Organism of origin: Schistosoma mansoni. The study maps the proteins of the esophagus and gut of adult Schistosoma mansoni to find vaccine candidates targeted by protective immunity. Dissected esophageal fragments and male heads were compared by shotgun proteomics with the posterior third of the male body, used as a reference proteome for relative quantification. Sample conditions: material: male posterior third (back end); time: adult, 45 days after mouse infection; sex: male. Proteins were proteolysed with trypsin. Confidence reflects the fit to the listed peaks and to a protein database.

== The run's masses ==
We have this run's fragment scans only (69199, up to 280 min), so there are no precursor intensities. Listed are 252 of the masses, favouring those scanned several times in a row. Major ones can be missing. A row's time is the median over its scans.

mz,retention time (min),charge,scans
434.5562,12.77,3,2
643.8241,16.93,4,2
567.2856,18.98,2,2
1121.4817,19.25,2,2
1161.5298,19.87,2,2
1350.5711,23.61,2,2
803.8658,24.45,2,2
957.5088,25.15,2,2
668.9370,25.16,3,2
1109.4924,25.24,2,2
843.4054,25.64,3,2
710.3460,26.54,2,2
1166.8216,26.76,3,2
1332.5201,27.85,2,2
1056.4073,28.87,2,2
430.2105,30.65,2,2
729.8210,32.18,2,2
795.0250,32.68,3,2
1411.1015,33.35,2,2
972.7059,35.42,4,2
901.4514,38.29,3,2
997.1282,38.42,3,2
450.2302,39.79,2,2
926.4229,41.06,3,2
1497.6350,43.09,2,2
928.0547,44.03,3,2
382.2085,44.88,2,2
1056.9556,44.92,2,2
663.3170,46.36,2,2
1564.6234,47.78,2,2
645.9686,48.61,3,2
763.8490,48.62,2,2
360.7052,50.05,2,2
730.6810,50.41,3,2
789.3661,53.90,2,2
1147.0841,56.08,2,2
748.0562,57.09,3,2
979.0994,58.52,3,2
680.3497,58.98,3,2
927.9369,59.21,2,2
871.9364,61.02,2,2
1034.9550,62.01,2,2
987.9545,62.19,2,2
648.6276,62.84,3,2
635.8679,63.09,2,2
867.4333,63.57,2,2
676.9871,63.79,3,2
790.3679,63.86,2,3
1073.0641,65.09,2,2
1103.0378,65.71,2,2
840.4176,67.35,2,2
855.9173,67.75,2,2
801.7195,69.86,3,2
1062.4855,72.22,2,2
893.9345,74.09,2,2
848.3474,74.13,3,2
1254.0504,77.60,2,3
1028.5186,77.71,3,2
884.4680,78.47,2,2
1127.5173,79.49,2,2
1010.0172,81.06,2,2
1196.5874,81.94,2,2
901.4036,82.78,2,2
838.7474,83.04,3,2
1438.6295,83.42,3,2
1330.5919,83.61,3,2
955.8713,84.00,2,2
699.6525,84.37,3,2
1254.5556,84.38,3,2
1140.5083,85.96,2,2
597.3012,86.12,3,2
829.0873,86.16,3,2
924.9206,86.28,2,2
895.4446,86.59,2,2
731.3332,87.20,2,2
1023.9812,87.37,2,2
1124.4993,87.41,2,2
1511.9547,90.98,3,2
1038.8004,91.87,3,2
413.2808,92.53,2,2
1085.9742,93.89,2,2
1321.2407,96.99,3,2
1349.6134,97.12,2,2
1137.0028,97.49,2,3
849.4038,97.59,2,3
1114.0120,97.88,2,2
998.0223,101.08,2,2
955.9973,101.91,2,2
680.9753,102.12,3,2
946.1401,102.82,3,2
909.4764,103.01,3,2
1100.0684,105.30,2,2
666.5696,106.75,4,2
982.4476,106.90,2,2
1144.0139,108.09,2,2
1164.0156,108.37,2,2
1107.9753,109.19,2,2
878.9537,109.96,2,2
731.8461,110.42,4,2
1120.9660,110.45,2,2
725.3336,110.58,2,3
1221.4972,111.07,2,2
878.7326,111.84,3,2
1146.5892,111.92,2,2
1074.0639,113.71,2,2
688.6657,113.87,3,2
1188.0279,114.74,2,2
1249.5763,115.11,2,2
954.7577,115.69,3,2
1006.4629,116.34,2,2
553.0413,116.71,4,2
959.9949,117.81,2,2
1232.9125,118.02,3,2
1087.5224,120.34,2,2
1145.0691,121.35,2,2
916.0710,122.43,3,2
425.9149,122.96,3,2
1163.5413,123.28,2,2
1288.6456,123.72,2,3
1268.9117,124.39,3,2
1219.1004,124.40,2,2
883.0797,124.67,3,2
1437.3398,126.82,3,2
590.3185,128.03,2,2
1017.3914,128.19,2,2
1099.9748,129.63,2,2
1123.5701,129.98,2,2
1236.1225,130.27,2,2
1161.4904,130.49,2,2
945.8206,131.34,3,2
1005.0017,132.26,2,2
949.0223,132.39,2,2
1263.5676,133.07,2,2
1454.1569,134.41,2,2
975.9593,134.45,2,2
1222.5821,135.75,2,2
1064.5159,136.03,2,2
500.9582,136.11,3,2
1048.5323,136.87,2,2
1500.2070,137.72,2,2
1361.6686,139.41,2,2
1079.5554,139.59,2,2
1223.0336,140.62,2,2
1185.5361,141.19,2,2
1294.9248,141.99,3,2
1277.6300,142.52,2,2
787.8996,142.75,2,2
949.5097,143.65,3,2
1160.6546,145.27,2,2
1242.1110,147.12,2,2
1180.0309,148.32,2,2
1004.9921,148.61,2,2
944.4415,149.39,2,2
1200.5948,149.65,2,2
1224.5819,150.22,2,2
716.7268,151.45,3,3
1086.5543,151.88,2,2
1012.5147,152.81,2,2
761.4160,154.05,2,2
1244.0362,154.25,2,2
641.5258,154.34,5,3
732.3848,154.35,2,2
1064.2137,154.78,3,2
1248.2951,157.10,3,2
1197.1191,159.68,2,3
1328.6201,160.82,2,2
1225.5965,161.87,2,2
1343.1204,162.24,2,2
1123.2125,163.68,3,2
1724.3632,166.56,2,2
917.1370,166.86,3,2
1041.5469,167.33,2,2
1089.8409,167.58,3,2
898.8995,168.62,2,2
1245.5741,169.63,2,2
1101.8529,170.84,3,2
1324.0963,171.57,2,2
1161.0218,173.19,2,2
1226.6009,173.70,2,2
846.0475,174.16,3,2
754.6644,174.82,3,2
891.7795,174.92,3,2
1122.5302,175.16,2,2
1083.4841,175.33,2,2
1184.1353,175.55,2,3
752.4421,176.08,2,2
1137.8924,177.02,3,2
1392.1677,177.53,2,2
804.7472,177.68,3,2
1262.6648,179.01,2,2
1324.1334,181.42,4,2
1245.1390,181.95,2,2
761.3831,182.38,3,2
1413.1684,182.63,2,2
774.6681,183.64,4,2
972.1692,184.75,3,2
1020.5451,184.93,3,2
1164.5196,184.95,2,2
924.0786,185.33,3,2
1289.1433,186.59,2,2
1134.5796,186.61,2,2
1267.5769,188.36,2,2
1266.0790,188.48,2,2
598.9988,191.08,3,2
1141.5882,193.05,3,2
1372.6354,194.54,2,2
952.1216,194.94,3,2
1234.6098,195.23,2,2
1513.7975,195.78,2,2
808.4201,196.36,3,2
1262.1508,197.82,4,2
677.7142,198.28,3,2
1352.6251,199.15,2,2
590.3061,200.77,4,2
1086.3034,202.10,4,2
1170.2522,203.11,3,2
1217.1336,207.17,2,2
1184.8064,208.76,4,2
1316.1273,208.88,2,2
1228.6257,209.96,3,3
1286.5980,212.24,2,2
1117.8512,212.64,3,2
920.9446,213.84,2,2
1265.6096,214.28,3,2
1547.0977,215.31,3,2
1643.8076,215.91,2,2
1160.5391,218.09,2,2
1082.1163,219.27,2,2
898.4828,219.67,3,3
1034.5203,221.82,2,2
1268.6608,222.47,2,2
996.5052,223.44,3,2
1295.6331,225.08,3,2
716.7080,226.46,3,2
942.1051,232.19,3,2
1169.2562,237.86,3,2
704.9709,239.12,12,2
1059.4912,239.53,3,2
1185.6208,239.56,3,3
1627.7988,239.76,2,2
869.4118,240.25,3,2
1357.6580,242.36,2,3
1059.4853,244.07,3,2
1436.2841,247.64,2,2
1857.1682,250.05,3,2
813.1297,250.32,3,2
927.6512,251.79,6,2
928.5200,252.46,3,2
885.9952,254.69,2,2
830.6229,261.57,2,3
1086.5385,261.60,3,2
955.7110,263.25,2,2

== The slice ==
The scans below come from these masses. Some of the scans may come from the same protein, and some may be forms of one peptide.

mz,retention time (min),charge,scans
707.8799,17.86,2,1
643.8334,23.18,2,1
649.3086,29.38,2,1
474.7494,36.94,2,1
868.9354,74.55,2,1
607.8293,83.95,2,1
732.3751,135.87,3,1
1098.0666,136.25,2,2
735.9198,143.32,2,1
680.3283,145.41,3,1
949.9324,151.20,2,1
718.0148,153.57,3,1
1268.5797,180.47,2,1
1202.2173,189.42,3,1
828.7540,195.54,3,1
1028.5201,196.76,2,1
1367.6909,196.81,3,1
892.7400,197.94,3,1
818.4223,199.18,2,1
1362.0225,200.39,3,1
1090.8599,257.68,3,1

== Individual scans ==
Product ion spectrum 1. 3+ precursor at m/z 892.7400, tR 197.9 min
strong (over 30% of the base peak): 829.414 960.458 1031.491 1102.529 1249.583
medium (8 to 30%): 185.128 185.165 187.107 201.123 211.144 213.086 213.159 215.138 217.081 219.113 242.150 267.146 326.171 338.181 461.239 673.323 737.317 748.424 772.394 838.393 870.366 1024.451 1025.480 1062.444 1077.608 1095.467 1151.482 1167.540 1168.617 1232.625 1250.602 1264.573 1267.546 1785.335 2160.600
Interpretation: SVTDSDVDNFAIVFAAMGVNM[Oxidation]ETAR (60%)
Source protein: Vacuolar proton pump subunit B (G4LWA8), if the peptide is right
Peak labels: 187.107 [b2], 673.323 [y6-CH4SO], 737.317 [y6], 772.394 [y7-CH4SO], 829.414 [y8-CH4SO], 960.458 [y9-CH4SO], 1024.451 [y9], 1031.491 [y10-CH4SO], 1062.444 [b10-H2O], 1102.529 [y11-CH4SO], 1151.482 [b11], 1264.573 [b12]

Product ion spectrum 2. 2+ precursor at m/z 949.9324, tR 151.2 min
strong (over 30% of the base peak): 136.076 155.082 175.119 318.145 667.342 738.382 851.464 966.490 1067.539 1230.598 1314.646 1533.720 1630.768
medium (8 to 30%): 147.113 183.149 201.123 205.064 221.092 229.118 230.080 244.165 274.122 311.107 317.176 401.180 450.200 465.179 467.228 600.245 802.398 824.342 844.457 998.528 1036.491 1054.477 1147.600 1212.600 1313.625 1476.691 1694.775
Interpretation: GFPGYM[Oxidation]YTDLASIYER (99%)
Source protein: Vacuolar proton pump subunit B (G4LWA8)
Peak labels: 136.076 [Imm-Y], 155.082 [internal-PG], 175.119 [y1], 201.123 [internal-SI], 221.092 [internal-GY], 229.118 [internal-DL], 311.107 [internal-YM[Oxidation]], 318.145 [internal-PGY], 450.200 [y3-NH3], 465.179 [internal-PGYM[Oxidation]], 467.228 [y3], 667.342 [y5], 738.382 [y6], 851.464 [y7], 966.490 [y8], 1067.539 [y9], 1212.600 [y10-H2O], 1230.598 [y10], 1533.720 [y13-CH4SO], 1630.768 [y14-CH4SO], 1694.775 [y14]

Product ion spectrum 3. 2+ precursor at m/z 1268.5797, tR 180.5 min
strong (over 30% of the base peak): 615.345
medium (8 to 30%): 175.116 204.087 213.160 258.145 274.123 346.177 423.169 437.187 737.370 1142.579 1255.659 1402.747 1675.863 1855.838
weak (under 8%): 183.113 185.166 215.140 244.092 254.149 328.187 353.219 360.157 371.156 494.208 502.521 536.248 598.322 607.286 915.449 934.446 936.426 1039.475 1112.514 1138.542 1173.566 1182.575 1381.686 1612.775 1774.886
Interpretation: ENGSMENVC[Carbamidomethyl]LFLNLANDPTIER (90%)
Source protein: Vacuolar proton pump subunit B (G4LWA8)
Peak labels: 175.116 [y1], 215.140 [internal-TI], 244.092 [b2], 274.123 [internal-C[Carbamidomethyl]L], 598.322 [y5-NH3], 615.345 [y5], 915.449 [y8], 1138.542 [y20-NH3++], 1142.579 [y10], 1255.659 [y11], 1402.747 [y12], 1675.863 [y14], 1774.886 [y15]

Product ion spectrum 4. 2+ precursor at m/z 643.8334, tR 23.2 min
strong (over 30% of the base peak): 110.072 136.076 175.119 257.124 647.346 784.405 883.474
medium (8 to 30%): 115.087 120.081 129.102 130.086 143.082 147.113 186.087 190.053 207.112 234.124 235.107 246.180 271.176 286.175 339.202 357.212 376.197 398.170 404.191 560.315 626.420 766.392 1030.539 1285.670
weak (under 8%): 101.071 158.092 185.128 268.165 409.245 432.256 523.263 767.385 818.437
Interpretation: AANFVHSQAVSR (99%)
Source protein: Vacuolar proton pump subunit B (G4LWA8)
Peak labels: 101.071 [Imm-Q], 110.072 [Imm-H], 115.087 [a2], 120.081 [Imm-F], 143.082 [b2], 158.092 [y1-NH3], 175.119 [y1], 186.087 [internal-AN], 257.124 [b3], 376.197 [a4], 404.191 [b4], 432.256 [y4], 560.315 [y5], 647.346 [y6], 766.392 [y7-H2O], 767.385 [y7-NH3], 784.405 [y7], 883.474 [y8], 1030.539 [y9]

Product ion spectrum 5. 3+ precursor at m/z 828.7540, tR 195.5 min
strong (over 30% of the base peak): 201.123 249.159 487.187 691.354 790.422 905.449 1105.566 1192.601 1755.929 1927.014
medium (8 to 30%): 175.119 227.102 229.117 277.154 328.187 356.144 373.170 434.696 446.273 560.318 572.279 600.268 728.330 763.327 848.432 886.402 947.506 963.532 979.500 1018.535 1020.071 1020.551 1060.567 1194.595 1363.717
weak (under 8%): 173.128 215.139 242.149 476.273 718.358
Interpretation: IYPEEM[Oxidation]IQTGISSIDVMNSIAR picked at isotope +1 (70%); else IYP[Oxidation]EEMIQTGISSIDVMNSIAR picked at isotope +1 (15%)
The peaks do not settle the modification site.
Source protein: Vacuolar proton pump subunit B (G4LWA8)
Peak labels, taking the likeliest candidate: 173.128 [internal-IS-CO], 175.119 [y1], 201.123 [internal-IS], 227.102 [internal-PE], 229.117 [internal-ID], 242.149 [internal-IQ], 249.159 [a2], 277.154 [b2], 328.187 [internal-IDV], 356.144 [internal-PEE], 446.273 [y4], 560.318 [y5], 691.354 [y6], 790.422 [y7], 905.449 [y8], 1018.535 [y9], 1105.566 [y10], 1192.601 [y11]

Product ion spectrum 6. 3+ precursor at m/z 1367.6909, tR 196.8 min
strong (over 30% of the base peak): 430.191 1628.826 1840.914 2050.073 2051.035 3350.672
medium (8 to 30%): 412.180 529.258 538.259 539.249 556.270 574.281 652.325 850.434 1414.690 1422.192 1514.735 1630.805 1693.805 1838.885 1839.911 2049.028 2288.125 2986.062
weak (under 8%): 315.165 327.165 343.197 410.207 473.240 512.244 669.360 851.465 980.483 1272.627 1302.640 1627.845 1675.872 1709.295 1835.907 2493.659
Interpretation: SGSITQIPILTM[Oxidation]PNDDITHPIPDLTGYITEGQIYVDR picked at isotope +1 (30%); else SGSITQIPILTM[Oxidation]PN[Deamidated]DDITHPIPDLTGYITEGQIYVDR (20%)
Either deamidation, or the instrument picked a heavier isotope.
Source protein: Vacuolar proton pump subunit B (G4LWA8), if the peptide is right
Peak labels, taking the likeliest candidate: 327.165 [b4-H2O], 343.197 [internal-ITQ], 556.270 [b6-H2O], 574.281 [b6], 669.360 [b7-H2O], 850.434 [y7], 1514.735 [y13], 1627.845 [y14], 1839.911 [y16], 1840.914 [y16 isotope], 2050.073 [y18], 2051.035 [b19], 2288.125 [y20]

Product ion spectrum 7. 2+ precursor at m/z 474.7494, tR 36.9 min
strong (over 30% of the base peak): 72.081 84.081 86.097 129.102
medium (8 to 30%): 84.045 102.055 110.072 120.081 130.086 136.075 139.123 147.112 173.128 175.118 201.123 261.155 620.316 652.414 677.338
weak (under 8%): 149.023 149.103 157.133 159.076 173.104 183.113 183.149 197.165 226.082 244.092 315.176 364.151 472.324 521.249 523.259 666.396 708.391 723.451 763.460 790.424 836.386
Interpretation: SAIGVNMTR (99%)
Source protein: Vacuolar proton pump subunit B (G4LWA8)
Peak labels: 72.081 [Imm-V], 86.097 [Imm-L/I], 159.076 [b2], 175.118 [y1], 521.249 [y4], 620.316 [y5], 677.338 [y6], 790.424 [y7]

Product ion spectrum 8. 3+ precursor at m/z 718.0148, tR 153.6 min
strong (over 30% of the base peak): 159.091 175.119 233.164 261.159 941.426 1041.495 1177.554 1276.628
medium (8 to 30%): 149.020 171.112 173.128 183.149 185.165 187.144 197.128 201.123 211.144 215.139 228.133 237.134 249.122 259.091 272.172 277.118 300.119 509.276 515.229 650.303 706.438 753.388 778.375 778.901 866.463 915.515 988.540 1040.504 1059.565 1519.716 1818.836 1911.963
Interpretation: LFAPSDGWVHVYQC[Carbamidomethyl]AFPR picked at isotope +2 (99%)
Source protein: Tar DNA-binding protein, putative (G4LY23)
Peak labels: 159.091 [Imm-W], 175.119 [y1], 233.164 [a2], 237.134 [internal-VH], 261.159 [b2], 272.172 [y2], 300.119 [internal-PSD], 650.303 [y5], 778.375 [y6], 941.426 [y7], 1040.504 [y8], 1177.554 [y9], 1276.628 [y10], 1519.716 [y12], 1818.836 [y15]

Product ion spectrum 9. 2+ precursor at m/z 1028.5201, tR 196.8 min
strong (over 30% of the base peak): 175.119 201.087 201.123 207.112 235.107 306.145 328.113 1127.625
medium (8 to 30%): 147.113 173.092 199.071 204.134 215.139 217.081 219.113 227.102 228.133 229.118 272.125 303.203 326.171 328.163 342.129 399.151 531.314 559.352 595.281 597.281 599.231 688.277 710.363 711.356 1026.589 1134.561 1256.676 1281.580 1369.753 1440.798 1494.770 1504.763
Interpretation: SFAFVSFEDPEVAAELLGK (90%)
Source protein: Tar DNA-binding protein, putative (G4LY23)
Peak labels: 147.113 [y1], 204.134 [y2], 207.112 [a2], 235.107 [b2], 272.125 [internal-AAE], 306.145 [b3], 326.171 [internal-PEV], 342.129 [internal-EDP], 559.352 [y5], 1026.589 [y10], 1504.763 [y14]
Probably mixed in: ESEAEAAIEGLQNAILDGVK, 2+, precursor 1029.02. Ions: 217.081 [b2], 303.203 [y3], 531.314 [y5], 688.277 [b7], 1440.798 [y14]

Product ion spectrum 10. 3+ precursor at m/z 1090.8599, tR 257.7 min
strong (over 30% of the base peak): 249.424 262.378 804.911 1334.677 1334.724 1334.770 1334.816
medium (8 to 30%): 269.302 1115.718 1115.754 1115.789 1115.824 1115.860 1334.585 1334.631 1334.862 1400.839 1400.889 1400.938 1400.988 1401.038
Interpretation: no confident match

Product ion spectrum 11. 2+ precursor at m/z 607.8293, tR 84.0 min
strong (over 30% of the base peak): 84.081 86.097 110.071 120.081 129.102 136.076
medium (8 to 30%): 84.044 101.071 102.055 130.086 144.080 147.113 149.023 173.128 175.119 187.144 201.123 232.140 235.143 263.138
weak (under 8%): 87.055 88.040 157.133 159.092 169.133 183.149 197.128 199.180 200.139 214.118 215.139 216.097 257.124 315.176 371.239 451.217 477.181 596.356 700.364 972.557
Interpretation: VYVGSIAYDVK picked at isotope +1 (25%); else VSAATGNVPRSR (10%)
The evidence is split between these peptides.
Source protein: Putative fuse-binding protein-interacting repressor siahbp1 (A0A3Q0KCG1), if the peptide is right
Peak labels, taking the likeliest candidate: 84.081 [Imm-K-NH3], 86.097 [Imm-L/I], 88.040 [Imm-D], 129.102 [y1-H2O], 130.086 [y1-NH3], 136.076 [Imm-Y], 147.113 [y1], 235.143 [a2], 263.138 [b2]

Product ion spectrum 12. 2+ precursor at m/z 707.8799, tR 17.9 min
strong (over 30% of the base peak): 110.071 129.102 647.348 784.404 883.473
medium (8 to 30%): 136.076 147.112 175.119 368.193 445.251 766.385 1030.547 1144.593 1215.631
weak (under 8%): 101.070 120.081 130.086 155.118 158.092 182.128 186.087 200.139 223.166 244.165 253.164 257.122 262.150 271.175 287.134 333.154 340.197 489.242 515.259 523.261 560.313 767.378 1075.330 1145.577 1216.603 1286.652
Relative to scan 4, this peptide measures about 128.09 Da heavier. Recurring here: scan 4's y1, y5, y6, y7, y8 and y9. Shifted by that mass: that scan's b2 to 271.175 (b3 here).
Interpretation: KAANFVHSQAVSR (99%)
Source protein: Vacuolar proton pump subunit B (G4LWA8)
Peak labels: 101.070 [Imm-Q], 110.071 [Imm-H], 120.081 [Imm-F], 158.092 [y1-NH3], 175.119 [y1], 182.128 [b2-H2O], 186.087 [internal-AN], 200.139 [b2], 253.164 [b3-H2O], 257.122 [internal-AAN], 262.150 [y2], 271.175 [b3], 287.134 [internal-SQA], 333.154 [internal-ANF], 368.193 [b4-NH3], 515.259 [b5-NH3], 560.313 [y5], 647.348 [y6], 766.385 [y7-H2O], 767.378 [y7-NH3], 784.404 [y7], 883.473 [y8], 1030.547 [y9], 1144.593 [y10], 1215.631 [y11], 1286.652 [y12]

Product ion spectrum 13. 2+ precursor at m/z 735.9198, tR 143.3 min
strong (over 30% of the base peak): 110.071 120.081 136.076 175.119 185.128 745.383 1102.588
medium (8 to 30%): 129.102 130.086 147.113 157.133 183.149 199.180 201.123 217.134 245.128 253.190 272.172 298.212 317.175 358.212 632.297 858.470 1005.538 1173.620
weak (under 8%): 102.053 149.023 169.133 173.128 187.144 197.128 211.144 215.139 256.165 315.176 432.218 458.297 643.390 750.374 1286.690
Interpretation: IALAPFIIAEQER (99%)
Source protein: NADH dehydrogenase [ubiquinone] 1 alpha subcomplex subunit 13 (G4LXG8)
Peak labels: 102.053 [Imm-E], 120.081 [Imm-F], 157.133 [a2], 175.119 [y1], 185.128 [b2], 217.134 [internal-PF-CO], 245.128 [internal-PF], 256.165 [internal-ALA], 298.212 [b3], 358.212 [internal-PFI], 432.218 [y3], 632.297 [y5], 745.383 [y6], 858.470 [y7], 1005.538 [y8], 1102.588 [y9], 1173.620 [y10]

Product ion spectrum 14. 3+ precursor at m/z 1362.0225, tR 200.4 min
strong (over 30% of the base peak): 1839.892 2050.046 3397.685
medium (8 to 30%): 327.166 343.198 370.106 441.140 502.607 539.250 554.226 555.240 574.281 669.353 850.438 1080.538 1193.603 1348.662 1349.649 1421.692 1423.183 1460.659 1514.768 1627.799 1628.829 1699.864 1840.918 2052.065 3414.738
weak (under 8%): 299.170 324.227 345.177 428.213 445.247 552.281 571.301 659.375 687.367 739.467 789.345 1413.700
Interpretation: SGSITQIPILTMPNDDITHPIPDLTGYITEGQIYVDR (90%)
Source protein: Vacuolar proton pump subunit B (G4LWA8)
Peak labels: 299.170 [internal-GQI], 324.227 [internal-IPI], 327.166 [b4-H2O], 343.198 [internal-ITQ], 345.177 [b4], 428.213 [b5-H2O], 552.281 [y4], 555.240 [internal-PNDDI], 574.281 [b6], 659.375 [a7], 669.353 [b7-H2O], 687.367 [b7], 850.438 [y7], 1080.538 [y9], 1193.603 [y10], 1413.700 [y12], 1421.692 [y25++], 1514.768 [y13], 1839.892 [y16], 2050.046 [y18], 3397.685 [y30]

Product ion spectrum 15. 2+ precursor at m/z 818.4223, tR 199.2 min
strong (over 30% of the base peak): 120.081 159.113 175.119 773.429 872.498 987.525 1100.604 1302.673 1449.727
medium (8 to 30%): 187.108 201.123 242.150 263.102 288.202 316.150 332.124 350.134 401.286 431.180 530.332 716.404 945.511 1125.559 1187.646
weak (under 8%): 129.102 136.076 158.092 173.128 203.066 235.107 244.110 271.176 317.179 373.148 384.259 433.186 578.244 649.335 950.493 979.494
Interpretation: SVFDSLDVGWELLR (99%)
Source protein: Vacuolar proton pump subunit B (G4LWA8)
Peak labels: 120.081 [Imm-F], 158.092 [y1-NH3], 159.113 [a2], 173.128 [internal-SL-CO], 175.119 [y1], 187.108 [b2], 201.123 [internal-SL], 203.066 [internal-DS], 235.107 [internal-FD-CO], 244.110 [internal-GW], 263.102 [internal-FD], 271.176 [y2-NH3], 288.202 [y2], 316.150 [internal-DSL], 332.124 [internal-FDS-H2O], 350.134 [internal-FDS], 373.148 [internal-GWE], 384.259 [y3-NH3], 401.286 [y3], 431.180 [internal-DSLD], 530.332 [y4], 716.404 [y5], 773.429 [y6], 872.498 [y7], 987.525 [y8], 1100.604 [y9], 1187.646 [y10], 1302.673 [y11], 1449.727 [y12]

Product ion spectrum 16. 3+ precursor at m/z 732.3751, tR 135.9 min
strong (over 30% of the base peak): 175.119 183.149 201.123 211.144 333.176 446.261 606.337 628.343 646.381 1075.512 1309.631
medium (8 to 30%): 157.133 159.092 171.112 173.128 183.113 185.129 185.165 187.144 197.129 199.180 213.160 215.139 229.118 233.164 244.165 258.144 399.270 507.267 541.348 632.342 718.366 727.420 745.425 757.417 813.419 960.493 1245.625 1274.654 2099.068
Interpretation: IPIFSASGLPHDEIAAQIC[Carbamidomethyl]R (90%)
Source protein: Vacuolar proton pump subunit B (G4LWA8)
Peak labels: 175.119 [y1], 183.149 [a2], 211.144 [b2], 258.144 [internal-SGL], 718.366 [y6], 960.493 [y8], 1075.512 [y9], 1309.631 [y11]

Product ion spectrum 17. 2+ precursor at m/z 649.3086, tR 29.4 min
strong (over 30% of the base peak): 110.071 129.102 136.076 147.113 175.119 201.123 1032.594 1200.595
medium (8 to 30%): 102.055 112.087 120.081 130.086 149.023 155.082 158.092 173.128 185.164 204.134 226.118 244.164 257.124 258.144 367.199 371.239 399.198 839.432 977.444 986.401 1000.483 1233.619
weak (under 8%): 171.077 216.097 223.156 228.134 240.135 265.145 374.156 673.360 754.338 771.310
Interpretation: DRDVNM[Oxidation]AIYGK (60%)
Source protein: Phospholipid-transporting ATPase (A0A3Q0KJ05), if the peptide is right
Peak labels: 112.087 [Imm-R-NH3], 129.102 [y1-H2O], 130.086 [y1-NH3], 136.076 [Imm-Y], 147.113 [y1], 204.134 [y2], 367.199 [y3], 374.156 [b6++]

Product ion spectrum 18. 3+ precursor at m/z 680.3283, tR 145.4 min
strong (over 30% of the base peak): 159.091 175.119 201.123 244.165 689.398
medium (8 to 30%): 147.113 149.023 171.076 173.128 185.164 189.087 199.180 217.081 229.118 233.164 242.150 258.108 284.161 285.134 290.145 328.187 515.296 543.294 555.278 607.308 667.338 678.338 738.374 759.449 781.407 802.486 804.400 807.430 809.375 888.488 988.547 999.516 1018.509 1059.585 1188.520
Relative to scan 2, the neutral mass is about 140.11 Da heavier. Shared peaks include that scan's y1, y5 and y6.
Interpretation: RGFPGYMYTDLASIYER (90%)
Source protein: Vacuolar proton pump subunit B (G4LWA8)
Peak labels: 175.119 [y1], 667.338 [y5], 678.338 [b6], 738.374 [y6], 809.375 [b7], 1188.520 [b10]

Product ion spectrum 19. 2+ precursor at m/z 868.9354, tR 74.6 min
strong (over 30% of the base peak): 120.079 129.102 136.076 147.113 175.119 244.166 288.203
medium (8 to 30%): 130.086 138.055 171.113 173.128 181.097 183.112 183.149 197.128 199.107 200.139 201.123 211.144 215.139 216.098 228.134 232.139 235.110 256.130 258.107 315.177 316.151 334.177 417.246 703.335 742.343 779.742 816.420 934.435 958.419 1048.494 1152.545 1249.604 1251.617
Interpretation: LSDIPHTGDAQNPFPK (50%)
Source protein: N-alpha-acetyltransferase 20 (G4V8W8), if the peptide is right
Peak labels: 120.079 [Imm-F], 129.102 [y1-H2O], 130.086 [y1-NH3], 147.113 [y1], 173.128 [a2], 183.112 [b2-H2O], 201.123 [b2], 244.166 [y2], 316.151 [b3]

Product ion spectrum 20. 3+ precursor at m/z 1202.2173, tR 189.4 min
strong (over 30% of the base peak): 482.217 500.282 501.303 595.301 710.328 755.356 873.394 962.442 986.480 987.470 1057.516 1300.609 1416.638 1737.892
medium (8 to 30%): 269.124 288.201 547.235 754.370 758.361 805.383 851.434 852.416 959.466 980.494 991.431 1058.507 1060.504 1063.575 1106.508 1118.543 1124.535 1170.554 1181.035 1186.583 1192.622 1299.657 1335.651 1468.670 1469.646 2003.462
Interpretation: SVTDSDVDN[Deamidated]FAIVFAAMGVNMETARFFMQDFK (30%); else SVTDSDVDNFAIVFAAMGVNMETARFFMQDFK picked at isotope +1 (20%)
Either deamidation, or the instrument picked a heavier isotope.
Source protein: Vacuolar proton pump subunit B (G4LWA8), if the peptide is right
Peak labels, taking the likeliest candidate: 595.301 [y9++], 710.328 [y11++], 873.394 [y14-H2O++], 962.442 [y7], 1106.508 [y29+++], 1118.543 [y8], 1170.554 [y20++]

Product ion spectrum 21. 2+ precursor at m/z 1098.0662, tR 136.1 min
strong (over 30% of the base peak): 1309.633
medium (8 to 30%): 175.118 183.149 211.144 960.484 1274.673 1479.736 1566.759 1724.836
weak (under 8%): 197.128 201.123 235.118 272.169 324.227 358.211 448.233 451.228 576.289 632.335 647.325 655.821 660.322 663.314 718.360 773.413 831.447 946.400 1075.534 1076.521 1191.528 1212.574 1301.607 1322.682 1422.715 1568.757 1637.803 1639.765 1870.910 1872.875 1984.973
Same neutral mass as scan 16, at another charge and at about the same time. The peaks in common include that scan's b2, y1, y6, y8 and y11.
Interpretation: IPIFSASGLPHDEIAAQIC[Carbamidomethyl]R (99%)
Source protein: Vacuolar proton pump subunit B (G4LWA8)
Peak labels: 175.118 [y1], 183.149 [a2], 211.144 [b2], 235.118 [internal-PH], 324.227 [b3], 358.211 [internal-PIF], 448.233 [y3], 576.289 [y4], 647.325 [y5], 718.360 [y6], 773.413 [b8], 831.447 [y7], 960.484 [y8], 1212.574 [y10], 1309.633 [y11], 1422.715 [y12], 1479.736 [y13], 1566.759 [y14], 1637.803 [y15], 1724.836 [y16], 1984.973 [y18]

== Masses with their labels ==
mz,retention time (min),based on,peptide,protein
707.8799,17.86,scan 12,KAANFVHSQAVSR,Vacuolar proton pump subunit B (G4LWA8)
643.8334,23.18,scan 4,AANFVHSQAVSR,Vacuolar proton pump subunit B (G4LWA8)
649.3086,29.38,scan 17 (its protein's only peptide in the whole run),DRDVNM[Oxidation]AIYGK (uncertain),"Phospholipid-transporting ATPase (A0A3Q0KJ05), if the peptide is right (rests on one peptide)"
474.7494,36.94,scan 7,SAIGVNMTR,Vacuolar proton pump subunit B (G4LWA8)
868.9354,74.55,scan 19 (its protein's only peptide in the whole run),LSDIPHTGDAQNPFPK (uncertain),"N-alpha-acetyltransferase 20 (G4V8W8), if the peptide is right (rests on one peptide)"
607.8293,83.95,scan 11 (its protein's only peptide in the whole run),VYVGSIAYDVK picked at isotope +1 (only a guess),"Putative fuse-binding protein-interacting repressor siahbp1 (A0A3Q0KCG1), if the peptide is right (rests on one peptide)"
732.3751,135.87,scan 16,IPIFSASGLPHDEIAAQIC[Carbamidomethyl]R,Vacuolar proton pump subunit B (G4LWA8)
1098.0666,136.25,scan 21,IPIFSASGLPHDEIAAQIC[Carbamidomethyl]R,Vacuolar proton pump subunit B (G4LWA8)
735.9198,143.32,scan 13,IALAPFIIAEQER,NADH dehydrogenase [ubiquinone] 1 alpha subcomplex subunit 13 (G4LXG8)
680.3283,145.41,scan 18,RGFPGYMYTDLASIYER,Vacuolar proton pump subunit B (G4LWA8)
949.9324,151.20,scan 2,GFPGYM[Oxidation]YTDLASIYER,Vacuolar proton pump subunit B (G4LWA8)
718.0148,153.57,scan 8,LFAPSDGWVHVYQC[Carbamidomethyl]AFPR picked at isotope +2,"Tar DNA-binding protein, putative (G4LY23)"
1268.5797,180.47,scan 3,ENGSMENVC[Carbamidomethyl]LFLNLANDPTIER,Vacuolar proton pump subunit B (G4LWA8)
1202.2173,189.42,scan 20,SVTDSDVDN[Deamidated]FAIVFAAMGVNMETARFFMQDFK (only a guess),"Vacuolar proton pump subunit B (G4LWA8), if the peptide is right"
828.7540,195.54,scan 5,IYPEEM[Oxidation]IQTGISSIDVMNSIAR picked at isotope +1 (site uncertain),Vacuolar proton pump subunit B (G4LWA8)
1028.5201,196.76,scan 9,SFAFVSFEDPEVAAELLGK,"Tar DNA-binding protein, putative (G4LY23)"
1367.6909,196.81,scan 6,SGSITQIPILTM[Oxidation]PNDDITHPIPDLTGYITEGQIYVDR picked at isotope +1 (only a guess),"Vacuolar proton pump subunit B (G4LWA8), if the peptide is right"
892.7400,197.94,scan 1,SVTDSDVDNFAIVFAAMGVNM[Oxidation]ETAR (uncertain),"Vacuolar proton pump subunit B (G4LWA8), if the peptide is right"
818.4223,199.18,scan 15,SVFDSLDVGWELLR,Vacuolar proton pump subunit B (G4LWA8)
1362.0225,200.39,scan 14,SGSITQIPILTMPNDDITHPIPDLTGYITEGQIYVDR,Vacuolar proton pump subunit B (G4LWA8)
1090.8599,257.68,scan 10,unlabelled,-

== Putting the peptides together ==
- Scans 2, 3, 4, 5, 7, 12, 14, 15, 16, 18 and 21: 10 peptides of Vacuolar proton pump subunit B (G4LWA8). These scans cover residues 4-16, 143-164, 168-187, 230-251, 301-317, 325-361, 384-392 and 452-465 of its 486 residues. Scans 1, 6 and 20 may belong here too.
- Scans 8 and 9: 2 peptides of Tar DNA-binding protein, putative (G4LY23). These scans cover residues 63-80 and 230-248 of its 344 residues.